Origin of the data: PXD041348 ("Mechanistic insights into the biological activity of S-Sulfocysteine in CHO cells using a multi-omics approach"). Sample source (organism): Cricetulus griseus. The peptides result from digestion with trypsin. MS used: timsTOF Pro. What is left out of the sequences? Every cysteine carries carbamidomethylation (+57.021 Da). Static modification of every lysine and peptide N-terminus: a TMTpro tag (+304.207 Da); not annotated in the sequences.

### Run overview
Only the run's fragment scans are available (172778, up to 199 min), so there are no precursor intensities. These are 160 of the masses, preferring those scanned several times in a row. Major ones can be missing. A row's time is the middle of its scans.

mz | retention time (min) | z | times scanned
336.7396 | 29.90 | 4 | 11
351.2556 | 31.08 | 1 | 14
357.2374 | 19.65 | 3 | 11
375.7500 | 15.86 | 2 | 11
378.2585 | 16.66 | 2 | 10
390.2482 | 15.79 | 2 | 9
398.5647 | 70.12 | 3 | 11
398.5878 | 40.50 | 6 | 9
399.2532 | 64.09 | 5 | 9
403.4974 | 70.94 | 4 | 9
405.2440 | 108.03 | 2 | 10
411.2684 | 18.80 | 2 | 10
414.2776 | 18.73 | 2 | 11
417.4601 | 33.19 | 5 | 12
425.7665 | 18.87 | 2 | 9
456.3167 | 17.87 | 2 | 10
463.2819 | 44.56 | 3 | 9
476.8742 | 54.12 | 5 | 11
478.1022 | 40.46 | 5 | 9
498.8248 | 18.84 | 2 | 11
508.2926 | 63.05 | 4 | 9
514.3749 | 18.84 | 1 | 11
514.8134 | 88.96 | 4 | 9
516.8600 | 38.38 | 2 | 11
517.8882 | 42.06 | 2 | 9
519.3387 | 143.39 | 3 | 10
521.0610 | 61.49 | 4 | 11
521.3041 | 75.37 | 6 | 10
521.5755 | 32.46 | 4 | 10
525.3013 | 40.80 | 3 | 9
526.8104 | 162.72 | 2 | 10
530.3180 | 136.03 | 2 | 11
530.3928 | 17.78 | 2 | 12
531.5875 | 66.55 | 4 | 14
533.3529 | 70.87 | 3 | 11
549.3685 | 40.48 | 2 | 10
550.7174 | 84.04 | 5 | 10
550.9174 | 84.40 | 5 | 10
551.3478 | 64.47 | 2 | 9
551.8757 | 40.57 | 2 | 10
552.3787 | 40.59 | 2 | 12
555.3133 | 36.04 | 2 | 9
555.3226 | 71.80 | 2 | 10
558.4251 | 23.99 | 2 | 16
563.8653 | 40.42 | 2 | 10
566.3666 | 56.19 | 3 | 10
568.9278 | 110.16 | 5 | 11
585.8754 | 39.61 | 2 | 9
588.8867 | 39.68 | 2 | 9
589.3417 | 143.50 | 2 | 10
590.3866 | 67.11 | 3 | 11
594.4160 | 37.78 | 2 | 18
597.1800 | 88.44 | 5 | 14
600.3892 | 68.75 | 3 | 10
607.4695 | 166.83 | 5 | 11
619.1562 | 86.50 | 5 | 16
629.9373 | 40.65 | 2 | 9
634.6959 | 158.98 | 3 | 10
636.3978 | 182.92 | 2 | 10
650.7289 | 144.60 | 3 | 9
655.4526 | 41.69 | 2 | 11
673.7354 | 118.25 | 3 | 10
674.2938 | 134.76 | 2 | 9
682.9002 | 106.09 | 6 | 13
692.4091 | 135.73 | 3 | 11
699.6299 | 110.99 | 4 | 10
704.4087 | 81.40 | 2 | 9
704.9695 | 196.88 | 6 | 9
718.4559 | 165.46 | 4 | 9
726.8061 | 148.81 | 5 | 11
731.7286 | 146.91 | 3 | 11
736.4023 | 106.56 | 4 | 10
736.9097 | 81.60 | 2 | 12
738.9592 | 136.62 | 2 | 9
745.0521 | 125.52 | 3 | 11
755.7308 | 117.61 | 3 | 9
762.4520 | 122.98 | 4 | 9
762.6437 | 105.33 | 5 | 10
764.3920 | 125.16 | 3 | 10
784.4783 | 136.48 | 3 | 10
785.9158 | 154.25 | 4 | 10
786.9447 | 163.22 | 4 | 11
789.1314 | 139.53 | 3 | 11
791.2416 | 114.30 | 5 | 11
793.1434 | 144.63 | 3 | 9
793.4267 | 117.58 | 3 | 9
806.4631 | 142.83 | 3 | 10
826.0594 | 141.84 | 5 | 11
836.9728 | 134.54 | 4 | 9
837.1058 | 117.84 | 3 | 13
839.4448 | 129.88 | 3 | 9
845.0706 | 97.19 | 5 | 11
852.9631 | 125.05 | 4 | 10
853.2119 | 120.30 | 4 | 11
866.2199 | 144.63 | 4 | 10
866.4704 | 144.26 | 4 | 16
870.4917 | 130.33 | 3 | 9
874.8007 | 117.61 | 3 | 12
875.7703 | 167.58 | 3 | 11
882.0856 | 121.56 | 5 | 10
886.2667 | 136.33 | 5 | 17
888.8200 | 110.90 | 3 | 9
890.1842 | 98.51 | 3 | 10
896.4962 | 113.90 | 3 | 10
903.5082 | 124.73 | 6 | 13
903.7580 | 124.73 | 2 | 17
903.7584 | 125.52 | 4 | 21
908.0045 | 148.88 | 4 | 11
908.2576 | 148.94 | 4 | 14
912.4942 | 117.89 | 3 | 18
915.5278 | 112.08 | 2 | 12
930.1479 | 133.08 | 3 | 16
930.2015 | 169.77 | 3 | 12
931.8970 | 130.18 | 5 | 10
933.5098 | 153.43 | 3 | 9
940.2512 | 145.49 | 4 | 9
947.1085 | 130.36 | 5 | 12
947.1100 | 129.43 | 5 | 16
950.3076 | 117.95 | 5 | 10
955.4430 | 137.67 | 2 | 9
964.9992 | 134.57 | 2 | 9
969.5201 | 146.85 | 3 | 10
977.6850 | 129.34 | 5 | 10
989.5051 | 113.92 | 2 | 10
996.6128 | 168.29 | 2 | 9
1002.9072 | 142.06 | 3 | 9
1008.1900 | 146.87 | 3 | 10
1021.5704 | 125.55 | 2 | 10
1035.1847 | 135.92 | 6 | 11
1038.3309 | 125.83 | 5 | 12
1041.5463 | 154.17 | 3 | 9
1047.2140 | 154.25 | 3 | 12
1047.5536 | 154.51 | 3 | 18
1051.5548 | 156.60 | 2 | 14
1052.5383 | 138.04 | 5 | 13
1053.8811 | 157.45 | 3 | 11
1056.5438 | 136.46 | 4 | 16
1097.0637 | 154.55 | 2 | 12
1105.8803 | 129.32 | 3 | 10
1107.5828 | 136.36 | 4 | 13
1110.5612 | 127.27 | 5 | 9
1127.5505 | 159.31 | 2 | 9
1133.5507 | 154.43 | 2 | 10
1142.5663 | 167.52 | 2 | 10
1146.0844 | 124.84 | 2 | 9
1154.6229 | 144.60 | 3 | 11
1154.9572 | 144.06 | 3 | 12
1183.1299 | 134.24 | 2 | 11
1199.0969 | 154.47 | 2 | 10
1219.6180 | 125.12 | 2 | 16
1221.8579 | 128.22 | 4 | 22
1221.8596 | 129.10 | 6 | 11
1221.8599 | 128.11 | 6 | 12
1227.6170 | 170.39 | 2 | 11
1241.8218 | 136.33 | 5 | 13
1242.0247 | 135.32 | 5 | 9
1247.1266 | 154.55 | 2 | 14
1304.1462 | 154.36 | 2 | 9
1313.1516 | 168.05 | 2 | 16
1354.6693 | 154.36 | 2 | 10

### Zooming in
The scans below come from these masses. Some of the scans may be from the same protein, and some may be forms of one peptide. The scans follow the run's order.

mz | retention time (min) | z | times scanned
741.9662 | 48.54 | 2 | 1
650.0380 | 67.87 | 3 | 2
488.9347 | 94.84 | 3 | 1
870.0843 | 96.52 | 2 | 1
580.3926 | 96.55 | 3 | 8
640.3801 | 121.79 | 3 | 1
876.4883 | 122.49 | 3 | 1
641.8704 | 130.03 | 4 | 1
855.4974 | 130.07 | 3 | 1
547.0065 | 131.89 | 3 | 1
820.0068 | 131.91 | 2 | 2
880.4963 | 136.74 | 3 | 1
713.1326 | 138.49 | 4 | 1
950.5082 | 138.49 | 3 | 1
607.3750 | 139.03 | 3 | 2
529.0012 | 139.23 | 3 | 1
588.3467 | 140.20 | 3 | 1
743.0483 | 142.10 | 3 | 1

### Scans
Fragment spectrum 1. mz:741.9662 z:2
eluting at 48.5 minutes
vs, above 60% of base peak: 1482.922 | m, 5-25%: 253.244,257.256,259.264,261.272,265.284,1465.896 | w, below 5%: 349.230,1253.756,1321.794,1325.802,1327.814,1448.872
Leading candidate: KVISSANR
Posterior probability: 0.60
Peak labels: {"precursor+": 1482.922}

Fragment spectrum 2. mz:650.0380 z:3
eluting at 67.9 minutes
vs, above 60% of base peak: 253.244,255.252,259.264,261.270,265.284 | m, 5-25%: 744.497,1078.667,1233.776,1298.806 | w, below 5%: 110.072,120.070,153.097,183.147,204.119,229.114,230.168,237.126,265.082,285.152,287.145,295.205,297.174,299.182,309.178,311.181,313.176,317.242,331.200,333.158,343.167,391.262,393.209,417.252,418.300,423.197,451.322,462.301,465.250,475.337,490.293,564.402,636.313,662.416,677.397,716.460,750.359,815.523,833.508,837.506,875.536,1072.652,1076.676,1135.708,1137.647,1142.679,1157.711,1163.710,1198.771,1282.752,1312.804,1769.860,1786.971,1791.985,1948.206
Leading candidate: CGNNPLIGRPNK
Posterior probability: 0.90
Peak labels: {"y1+": 451.322, "b1+": 465.250, "b3+": 636.313, "y3+": 662.416, "b4+": 750.359, "y5+": 875.536, "y8+": 1198.771, "y9+": 1312.804}

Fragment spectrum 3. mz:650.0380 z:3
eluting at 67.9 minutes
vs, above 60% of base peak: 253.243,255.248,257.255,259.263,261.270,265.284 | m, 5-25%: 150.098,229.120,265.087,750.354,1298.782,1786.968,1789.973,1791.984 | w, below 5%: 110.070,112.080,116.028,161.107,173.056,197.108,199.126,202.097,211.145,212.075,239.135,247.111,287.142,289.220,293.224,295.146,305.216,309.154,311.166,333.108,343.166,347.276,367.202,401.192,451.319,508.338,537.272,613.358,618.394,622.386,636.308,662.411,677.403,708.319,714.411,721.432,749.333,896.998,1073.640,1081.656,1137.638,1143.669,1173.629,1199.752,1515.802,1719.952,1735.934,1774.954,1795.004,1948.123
Same precursor as scan 2 and at about the same time. Recurring here: that scan's b3+, b4+, y1+ and y3+.
Leading candidate: CGNNPLIGRPNK
Posterior probability: 0.90
Peak labels: {"cleaved tag": 305.216, "y1+": 451.319, "b3+": 636.308, "y3+": 662.411, "b4+": 750.354}

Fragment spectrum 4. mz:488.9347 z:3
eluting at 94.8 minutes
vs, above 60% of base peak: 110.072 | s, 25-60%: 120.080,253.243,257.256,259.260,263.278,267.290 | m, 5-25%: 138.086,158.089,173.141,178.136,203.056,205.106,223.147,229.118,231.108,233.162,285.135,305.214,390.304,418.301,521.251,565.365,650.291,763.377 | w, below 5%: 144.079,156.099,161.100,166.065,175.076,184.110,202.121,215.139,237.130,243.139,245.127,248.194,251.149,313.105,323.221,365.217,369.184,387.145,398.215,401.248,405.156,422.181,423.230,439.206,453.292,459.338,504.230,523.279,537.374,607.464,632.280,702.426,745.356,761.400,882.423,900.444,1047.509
Leading candidate: IFHLEVCSR
Posterior probability: 0.99
Peak labels: {"imm. H": 110.072, "imm. F": 120.080, "y2-NH3+": 245.127, "cleaved tag": 305.214, "a1+": 390.304, "y3-NH3+": 405.156, "b1+": 418.301, "y3+": 422.181, "y4-NH3+": 504.230, "y4+": 521.251, "a2+": 537.374, "b2+": 565.365, "y5-H2O+": 632.280, "y5+": 650.291, "b3+": 702.426, "y6-H2O+": 745.356, "y6+": 763.377, "y7-H2O+": 882.423, "y7+": 900.444, "y8+": 1047.509}

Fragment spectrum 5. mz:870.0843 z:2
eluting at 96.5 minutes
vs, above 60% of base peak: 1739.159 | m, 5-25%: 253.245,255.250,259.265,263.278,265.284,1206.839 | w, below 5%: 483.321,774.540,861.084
Leading candidate: IDKPILK
Posterior probability: 0.90
Peak labels: {"y4+": 774.540, "precursor-H2O++": 861.084, "y5+": 1206.839, "precursor+": 1739.159}

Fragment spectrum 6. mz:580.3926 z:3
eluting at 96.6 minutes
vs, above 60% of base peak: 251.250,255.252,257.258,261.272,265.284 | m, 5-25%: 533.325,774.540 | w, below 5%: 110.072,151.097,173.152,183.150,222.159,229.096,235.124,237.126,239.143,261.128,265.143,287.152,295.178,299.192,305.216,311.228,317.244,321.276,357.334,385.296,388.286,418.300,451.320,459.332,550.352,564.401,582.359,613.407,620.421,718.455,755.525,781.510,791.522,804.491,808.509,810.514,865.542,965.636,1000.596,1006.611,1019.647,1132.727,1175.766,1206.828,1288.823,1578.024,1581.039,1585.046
Leading candidate: IDKPILK
Posterior probability: 0.90
Peak labels: {"cleaved tag": 305.216, "b1+": 418.300, "y1+": 451.320, "b2+": 533.325, "y2+": 564.401, "y4+": 774.540, "b3+": 965.636, "b5+": 1175.766, "y5+": 1206.828, "b6+": 1288.823}

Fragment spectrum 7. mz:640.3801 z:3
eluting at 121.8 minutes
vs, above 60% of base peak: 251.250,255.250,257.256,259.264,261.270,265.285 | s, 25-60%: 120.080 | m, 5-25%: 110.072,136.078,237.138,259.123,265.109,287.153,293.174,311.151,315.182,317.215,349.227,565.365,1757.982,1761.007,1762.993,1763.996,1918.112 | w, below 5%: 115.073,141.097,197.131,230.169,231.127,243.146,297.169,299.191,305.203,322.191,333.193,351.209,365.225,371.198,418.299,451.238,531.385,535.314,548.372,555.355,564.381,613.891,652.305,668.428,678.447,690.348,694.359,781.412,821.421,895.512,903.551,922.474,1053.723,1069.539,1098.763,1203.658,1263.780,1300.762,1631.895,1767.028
Leading candidate: KIFTQLEEFR
Posterior probability: 0.90
Peak labels: {"imm. F": 120.080, "y2+": 322.191, "y3+": 451.238, "b5++": 613.891, "y6+": 821.421, "y7+": 922.474, "y8+": 1069.539}

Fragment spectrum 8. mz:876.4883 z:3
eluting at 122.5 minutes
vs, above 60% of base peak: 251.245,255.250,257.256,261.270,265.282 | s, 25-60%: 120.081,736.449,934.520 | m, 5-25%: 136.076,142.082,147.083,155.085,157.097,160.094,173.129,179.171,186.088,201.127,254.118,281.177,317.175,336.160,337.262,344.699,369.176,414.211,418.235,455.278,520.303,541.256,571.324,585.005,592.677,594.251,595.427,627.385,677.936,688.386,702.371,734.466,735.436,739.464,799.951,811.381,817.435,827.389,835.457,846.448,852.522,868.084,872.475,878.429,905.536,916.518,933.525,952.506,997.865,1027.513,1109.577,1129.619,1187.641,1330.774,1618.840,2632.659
Leading candidate: GGTPAFVPSSLSSQASLPTSK
Posterior probability: 0.90
Peak labels: {"imm. F": 120.081, "b3+": 520.303, "b5+": 688.386, "y4+": 736.449, "b6-H2O+": 817.435, "b6+": 835.457, "b7-H2O+": 916.518, "b7+": 934.520, "b10-H2O+": 1187.641}

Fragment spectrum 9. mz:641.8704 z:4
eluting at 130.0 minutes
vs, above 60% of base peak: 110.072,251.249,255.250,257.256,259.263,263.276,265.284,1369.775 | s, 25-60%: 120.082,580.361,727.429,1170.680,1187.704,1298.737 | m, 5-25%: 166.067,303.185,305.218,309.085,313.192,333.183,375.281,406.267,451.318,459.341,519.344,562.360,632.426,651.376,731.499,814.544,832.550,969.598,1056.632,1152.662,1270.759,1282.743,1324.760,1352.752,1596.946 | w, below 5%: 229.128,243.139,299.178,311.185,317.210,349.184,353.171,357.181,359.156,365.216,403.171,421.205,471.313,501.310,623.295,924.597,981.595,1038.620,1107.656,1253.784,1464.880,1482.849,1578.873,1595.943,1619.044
Leading candidate: TLIVTHSNQALNQLFEK
Posterior probability: 0.99
Peak labels: {"imm. H": 110.072, "imm. F": 120.082, "b1+": 406.267, "y1+": 451.318, "b2+": 519.344, "y2-H2O+": 562.360, "y2+": 580.361, "b3+": 632.426, "y3+": 727.429, "b4+": 731.499, "b5-H2O+": 814.544, "b5+": 832.550, "b6+": 969.598, "b7-H2O+": 1038.620, "b7+": 1056.632, "b8-H2O+": 1152.662, "b8+": 1170.680, "precursor++": 1282.743, "b9+": 1298.737, "b10-NH3+": 1352.752, "b10+": 1369.775, "b11+": 1482.849, "b12-H2O+": 1578.873}

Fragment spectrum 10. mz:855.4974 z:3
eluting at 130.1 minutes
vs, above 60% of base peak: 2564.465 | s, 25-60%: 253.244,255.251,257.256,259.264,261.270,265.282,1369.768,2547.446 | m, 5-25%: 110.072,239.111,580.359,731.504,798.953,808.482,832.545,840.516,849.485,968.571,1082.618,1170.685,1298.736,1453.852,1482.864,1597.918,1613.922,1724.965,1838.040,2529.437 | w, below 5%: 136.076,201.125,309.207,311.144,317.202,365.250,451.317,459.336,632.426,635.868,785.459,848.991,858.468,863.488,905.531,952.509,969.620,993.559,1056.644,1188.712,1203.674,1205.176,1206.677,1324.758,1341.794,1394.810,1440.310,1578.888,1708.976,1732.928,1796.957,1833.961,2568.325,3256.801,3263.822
Same neutral mass as scan 9, at another charge and at about the same time. Shared peaks include scan 9's b6+, b7+, b8+, b9+, b10+, b11+, y1+ and y2+.
Leading candidate: TLIVTHSNQALNQLFEK
Posterior probability: 0.99
Peak labels: {"imm. H": 110.072, "y1+": 451.317, "y2+": 580.359, "b3+": 632.426, "b4+": 731.504, "b12++": 798.953, "b5+": 832.545, "y4+": 840.516, "precursor-H2O+++": 849.485, "y12-NH3++": 858.468, "y5+": 968.571, "b6+": 969.620, "b7+": 1056.644, "y6+": 1082.618, "b8+": 1170.685, "b9+": 1298.736, "b10+": 1369.768, "y9+": 1394.810, "b11+": 1482.864, "b12-H2O+": 1578.888, "b13+": 1724.965, "y12+": 1732.928, "y13+": 1833.961, "b14+": 1838.040, "precursor+": 2564.465}

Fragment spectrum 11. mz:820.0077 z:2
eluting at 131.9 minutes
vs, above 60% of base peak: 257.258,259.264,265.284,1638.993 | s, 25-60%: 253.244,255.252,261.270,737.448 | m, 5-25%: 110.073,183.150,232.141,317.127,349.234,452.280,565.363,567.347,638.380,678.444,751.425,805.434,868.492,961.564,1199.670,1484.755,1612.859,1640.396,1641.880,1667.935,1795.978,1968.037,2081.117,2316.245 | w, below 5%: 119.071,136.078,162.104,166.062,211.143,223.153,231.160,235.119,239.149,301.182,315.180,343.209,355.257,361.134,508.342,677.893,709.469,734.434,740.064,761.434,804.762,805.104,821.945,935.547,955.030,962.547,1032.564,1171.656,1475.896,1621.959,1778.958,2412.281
Leading candidate: FILPINEGK
Posterior probability: 0.90
Peak labels: {"b1+": 452.280, "y2+": 508.342, "b2+": 565.363, "b3+": 678.444, "y4+": 751.425, "y6+": 961.564, "b8-NH3+": 1171.656, "precursor+": 1638.993}

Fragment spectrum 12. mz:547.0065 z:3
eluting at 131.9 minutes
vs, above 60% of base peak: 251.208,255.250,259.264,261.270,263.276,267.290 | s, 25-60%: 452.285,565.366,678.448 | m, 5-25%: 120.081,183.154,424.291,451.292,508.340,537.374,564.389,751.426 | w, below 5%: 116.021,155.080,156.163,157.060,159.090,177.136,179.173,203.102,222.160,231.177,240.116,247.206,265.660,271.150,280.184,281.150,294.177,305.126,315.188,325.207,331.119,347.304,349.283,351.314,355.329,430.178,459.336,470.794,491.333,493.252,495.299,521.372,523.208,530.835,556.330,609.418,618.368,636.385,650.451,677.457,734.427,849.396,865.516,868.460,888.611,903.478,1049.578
The same neutral mass as scan 11, in a different charge state and at about the same time. Shared peaks include scan 11's b1+, b2+, b3+, y2+ and y4+.
Leading candidate: FILPINEGK
Posterior probability: 0.95
Peak labels: {"imm. F": 120.081, "a1+": 424.291, "b1+": 452.285, "y2+": 508.340, "a2+": 537.374, "b2+": 565.366, "a3+": 650.451, "b3+": 678.448, "y4+": 751.426}

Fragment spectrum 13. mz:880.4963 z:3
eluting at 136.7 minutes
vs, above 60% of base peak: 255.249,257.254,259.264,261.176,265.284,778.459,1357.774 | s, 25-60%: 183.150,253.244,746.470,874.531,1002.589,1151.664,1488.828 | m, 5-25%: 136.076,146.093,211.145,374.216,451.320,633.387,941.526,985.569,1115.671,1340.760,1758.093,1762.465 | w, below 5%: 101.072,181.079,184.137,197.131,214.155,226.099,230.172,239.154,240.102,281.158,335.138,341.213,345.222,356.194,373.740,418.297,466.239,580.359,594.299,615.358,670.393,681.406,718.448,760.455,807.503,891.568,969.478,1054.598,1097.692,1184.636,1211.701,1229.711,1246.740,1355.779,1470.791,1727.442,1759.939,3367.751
Leading candidate: ISQIQQLNQMPLYPTEK
Posterior probability: 0.99
Peak labels: {"imm. Q": 101.072, "imm. Y": 136.076, "internal PL-CO": 183.150, "internal PL": 211.145, "y3++": 341.213, "internal QLN": 356.194, "b1+": 418.297, "y1+": 451.320, "y2+": 580.359, "b3+": 633.387, "y3+": 681.406, "b4+": 746.470, "y4-H2O+": 760.455, "y4+": 778.459, "b5+": 874.531, "y5+": 941.526, "b6-NH3+": 985.569, "b6+": 1002.589, "y6+": 1054.598, "b7+": 1115.671, "y7+": 1151.664, "b8-H2O+": 1211.701, "b8+": 1229.711, "b9-NH3+": 1340.760, "b9+": 1357.774, "b10-H2O+": 1470.791, "b10+": 1488.828}

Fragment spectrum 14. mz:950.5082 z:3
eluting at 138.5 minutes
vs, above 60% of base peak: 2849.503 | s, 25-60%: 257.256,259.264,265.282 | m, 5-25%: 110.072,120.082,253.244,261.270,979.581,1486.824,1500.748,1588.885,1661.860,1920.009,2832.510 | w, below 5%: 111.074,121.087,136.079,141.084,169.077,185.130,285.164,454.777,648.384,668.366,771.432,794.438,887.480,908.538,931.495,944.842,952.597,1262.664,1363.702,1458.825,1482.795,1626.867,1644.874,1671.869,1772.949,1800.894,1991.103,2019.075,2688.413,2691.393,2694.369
Leading candidate: TELFIAAEGIHTGQFVYCGK
Posterior probability: 0.99
Peak labels: {"imm. H": 110.072, "imm. H iso1": 111.074, "imm. F": 120.082, "imm. F iso1": 121.087, "b3+": 648.384, "y3+": 668.366, "b12++": 794.438, "b5+": 908.538, "precursor-NH3+++": 944.842, "b6+": 979.581, "y8+": 1262.664, "y9+": 1363.702, "a11+": 1458.825, "b11+": 1486.824, "y10+": 1500.748, "b13-H2O+": 1626.867, "b13+": 1644.874, "b14+": 1772.949, "b15+": 1920.009, "b16+": 2019.075, "precursor+": 2849.503}

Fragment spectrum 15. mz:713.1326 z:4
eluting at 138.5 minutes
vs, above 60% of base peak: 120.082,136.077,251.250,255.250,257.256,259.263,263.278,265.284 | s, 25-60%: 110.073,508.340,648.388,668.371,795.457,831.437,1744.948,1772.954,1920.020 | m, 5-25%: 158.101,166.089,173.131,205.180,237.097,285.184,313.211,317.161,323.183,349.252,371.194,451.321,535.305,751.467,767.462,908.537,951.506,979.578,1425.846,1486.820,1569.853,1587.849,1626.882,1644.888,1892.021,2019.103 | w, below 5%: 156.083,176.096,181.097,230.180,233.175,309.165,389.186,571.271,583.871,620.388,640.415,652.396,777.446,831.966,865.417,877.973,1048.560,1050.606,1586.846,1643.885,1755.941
The same neutral mass as scan 14, in a different charge state and at about the same time. The peaks in common include scan 14's b5+, b6+, b11+, b13+, b14+, b15+, b16+ and y3+.
Leading candidate: TELFIAAEGIHTGQFVYCGK
Posterior probability: 0.99
Peak labels: {"imm. H": 110.073, "imm. F": 120.082, "imm. Y": 136.077, "internal AEGI": 371.194, "y1+": 451.321, "y2+": 508.340, "b2+": 535.305, "a3+": 620.388, "b3+": 648.388, "y3+": 668.371, "a4+": 767.462, "b4-H2O+": 777.446, "b4+": 795.457, "y4+": 831.437, "b14-H2O++": 877.973, "b5+": 908.537, "b15-H2O++": 951.506, "b6+": 979.578, "b7+": 1050.606, "b11+": 1486.820, "b12-H2O+": 1569.853, "b13-H2O+": 1626.882, "b13+": 1644.888, "a14+": 1744.948, "b14-NH3+": 1755.941, "b14+": 1772.954, "a15+": 1892.021, "b15+": 1920.020, "b16+": 2019.103}

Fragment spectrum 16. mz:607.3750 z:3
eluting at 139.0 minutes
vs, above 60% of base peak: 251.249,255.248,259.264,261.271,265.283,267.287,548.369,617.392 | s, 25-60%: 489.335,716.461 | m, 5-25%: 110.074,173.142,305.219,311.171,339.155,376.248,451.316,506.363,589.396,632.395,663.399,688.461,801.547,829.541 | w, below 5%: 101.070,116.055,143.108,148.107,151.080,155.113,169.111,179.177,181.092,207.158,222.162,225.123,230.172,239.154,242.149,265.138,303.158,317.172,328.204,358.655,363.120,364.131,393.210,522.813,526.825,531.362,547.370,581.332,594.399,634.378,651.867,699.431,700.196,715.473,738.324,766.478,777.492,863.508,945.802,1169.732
Leading candidate: ALQVLQSIDPK
Posterior probability: 0.99
Peak labels: {"imm. Q": 101.070, "b1+": 376.248, "y1+": 451.316, "b2+": 489.335, "y2+": 548.369, "a3+": 589.396, "b3+": 617.392, "y3+": 663.399, "a4+": 688.461, "b4-NH3+": 699.431, "b4+": 716.461, "a5+": 801.547, "b5+": 829.541, "y5+": 863.508}

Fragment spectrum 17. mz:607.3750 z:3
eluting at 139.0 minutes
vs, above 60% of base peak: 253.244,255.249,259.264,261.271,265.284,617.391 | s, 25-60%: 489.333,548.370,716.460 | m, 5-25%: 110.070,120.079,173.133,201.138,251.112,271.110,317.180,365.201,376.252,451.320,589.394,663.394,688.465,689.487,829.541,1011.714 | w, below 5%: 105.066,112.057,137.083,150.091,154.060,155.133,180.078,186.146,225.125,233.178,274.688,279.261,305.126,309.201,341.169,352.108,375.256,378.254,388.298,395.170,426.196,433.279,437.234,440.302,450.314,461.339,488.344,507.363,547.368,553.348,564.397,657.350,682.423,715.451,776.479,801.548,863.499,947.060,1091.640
The same precursor as scan 16 and at about the same time. The peaks in common include scan 16's b1+, b2+, b3+, b4+, b5+, y1+, y2+ and y3+.
Leading candidate: ALQVLQSIDPK
Posterior probability: 0.99
Peak labels: {"y2++": 274.688, "b1+": 376.252, "y1+": 451.320, "a2+": 461.339, "b2+": 489.333, "y2+": 548.370, "a3+": 589.394, "b3+": 617.391, "y3+": 663.394, "a4+": 688.465, "b4+": 716.460, "y4+": 776.479, "a5+": 801.548, "b5+": 829.541}

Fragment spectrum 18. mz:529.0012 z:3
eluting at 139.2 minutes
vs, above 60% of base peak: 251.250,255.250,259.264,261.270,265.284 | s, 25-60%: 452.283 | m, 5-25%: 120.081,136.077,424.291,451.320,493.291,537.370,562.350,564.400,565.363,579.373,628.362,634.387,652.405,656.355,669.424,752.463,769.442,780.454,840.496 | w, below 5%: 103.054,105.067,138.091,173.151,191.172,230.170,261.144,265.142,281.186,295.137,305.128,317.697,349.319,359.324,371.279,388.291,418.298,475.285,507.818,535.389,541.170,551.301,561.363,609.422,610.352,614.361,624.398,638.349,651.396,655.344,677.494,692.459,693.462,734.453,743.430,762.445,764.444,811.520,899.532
Leading candidate: FLSQLIQK
Posterior probability: 0.99
Peak labels: {"imm. F": 120.081, "a1+": 424.291, "y1+": 451.320, "b1+": 452.283, "a2+": 537.370, "y2-H2O+": 561.363, "y2-NH3+": 562.350, "b2+": 565.363, "y2+": 579.373, "a3+": 624.398, "b3-H2O+": 634.387, "b3+": 652.405, "y3+": 692.459, "a4+": 752.463, "b4-H2O+": 762.445, "b4+": 780.454}

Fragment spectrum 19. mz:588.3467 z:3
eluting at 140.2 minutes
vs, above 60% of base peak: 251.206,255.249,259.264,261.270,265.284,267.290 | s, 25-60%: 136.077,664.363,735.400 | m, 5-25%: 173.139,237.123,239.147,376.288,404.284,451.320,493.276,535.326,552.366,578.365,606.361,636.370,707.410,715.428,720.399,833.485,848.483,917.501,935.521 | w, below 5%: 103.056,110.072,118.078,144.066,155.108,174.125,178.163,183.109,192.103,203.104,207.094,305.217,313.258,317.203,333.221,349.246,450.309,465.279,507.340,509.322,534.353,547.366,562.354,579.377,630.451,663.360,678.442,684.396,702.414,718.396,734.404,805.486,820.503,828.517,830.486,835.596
Leading candidate: VMEALSLYTK
Posterior probability: 0.99
Peak labels: {"imm. Y": 136.077, "a1+": 376.288, "b1+": 404.284, "y1+": 451.320, "y2-H2O+": 534.353, "b2+": 535.326, "y2+": 552.366, "a3+": 636.370, "b3+": 664.363, "a4+": 707.410, "y3+": 715.428, "b4+": 735.400, "y4+": 828.517, "b5-H2O+": 830.486, "b5+": 848.483, "b6-H2O+": 917.501, "b6+": 935.521}

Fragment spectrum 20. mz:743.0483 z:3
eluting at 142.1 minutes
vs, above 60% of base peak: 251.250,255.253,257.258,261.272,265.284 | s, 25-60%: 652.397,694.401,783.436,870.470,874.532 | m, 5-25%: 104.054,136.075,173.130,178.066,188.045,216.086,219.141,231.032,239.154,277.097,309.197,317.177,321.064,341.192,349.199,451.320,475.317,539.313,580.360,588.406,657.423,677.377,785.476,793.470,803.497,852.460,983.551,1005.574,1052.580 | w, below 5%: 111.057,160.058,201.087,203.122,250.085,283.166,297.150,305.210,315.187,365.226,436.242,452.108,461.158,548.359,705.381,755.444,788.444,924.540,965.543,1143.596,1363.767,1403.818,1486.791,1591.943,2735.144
Leading candidate: AYLMSICCMVNEK
Posterior probability: 0.99
Peak labels: {"imm. M": 104.054, "imm. Y": 136.075, "y1+": 451.320, "internal CCM": 452.108, "b2+": 539.313, "y2+": 580.360, "b3+": 652.397, "y3-NH3+": 677.377, "y3+": 694.401, "a4+": 755.444, "b4+": 783.436, "y4+": 793.470, "b5-H2O+": 852.460, "b5+": 870.470, "b6-H2O+": 965.543, "b6+": 983.551}

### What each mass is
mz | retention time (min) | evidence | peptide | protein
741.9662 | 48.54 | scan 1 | KVISSANR (uncertain) | Rpl8, if the peptide is right
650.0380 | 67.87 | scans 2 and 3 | CGNNPLIGRPNK | Aqr
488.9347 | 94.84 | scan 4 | IFHLEVCSR | Stam
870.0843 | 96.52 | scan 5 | IDKPILK | Rpl8
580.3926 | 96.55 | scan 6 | IDKPILK | Rpl8
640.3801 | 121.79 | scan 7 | KIFTQLEEFR | Aqr
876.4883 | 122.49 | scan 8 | GGTPAFVPSSLSSQASLPTSK | PDZ and LIM domain protein 2 (G3GUY3)
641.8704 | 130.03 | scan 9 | TLIVTHSNQALNQLFEK | Aqr
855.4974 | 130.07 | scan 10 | TLIVTHSNQALNQLFEK | Aqr
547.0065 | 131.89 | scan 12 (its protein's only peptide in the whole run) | FILPINEGK | Ribosome maturation protein SBDS (A0A061I685) (rests on one peptide)
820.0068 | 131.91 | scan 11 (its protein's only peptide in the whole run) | FILPINEGK | Ribosome maturation protein SBDS (A0A061I685) (rests on one peptide)
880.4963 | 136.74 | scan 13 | ISQIQQLNQMPLYPTEK | Aqr
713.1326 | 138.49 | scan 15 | TELFIAAEGIHTGQFVYCGK | Rpl8
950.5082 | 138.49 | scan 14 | TELFIAAEGIHTGQFVYCGK | Rpl8
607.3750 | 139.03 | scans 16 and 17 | ALQVLQSIDPK | a variant or close relative of Stam
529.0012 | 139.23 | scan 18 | FLSQLIQK | Aqr
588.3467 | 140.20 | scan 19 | VMEALSLYTK | Stam
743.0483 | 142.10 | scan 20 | AYLMSICCMVNEK | Aqr

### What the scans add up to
- Scans 2, 3, 7, 9, 10, 13, 18 and 20: 6 peptides of RNA helicase aquarius (Aqr, A0A8C2MRH8). These scans cover residues 89-101, 221-228, 415-431, 849-865, 1003-1012 and 1245-1256 of its 1484 residues.
- Scans 4, 16, 17 and 19: 3 peptides of Signal transducing adapter molecule 1 (Stam, A0A061IF59) or of its close relatives.
- Scans 5, 6, 14 and 15: 2 peptides of Large ribosomal subunit protein uL2 (Rpl8, A0A8C2QD22). These scans cover residues 73-92 and 182-188 of its 264 residues. Scan 1 may belong here too.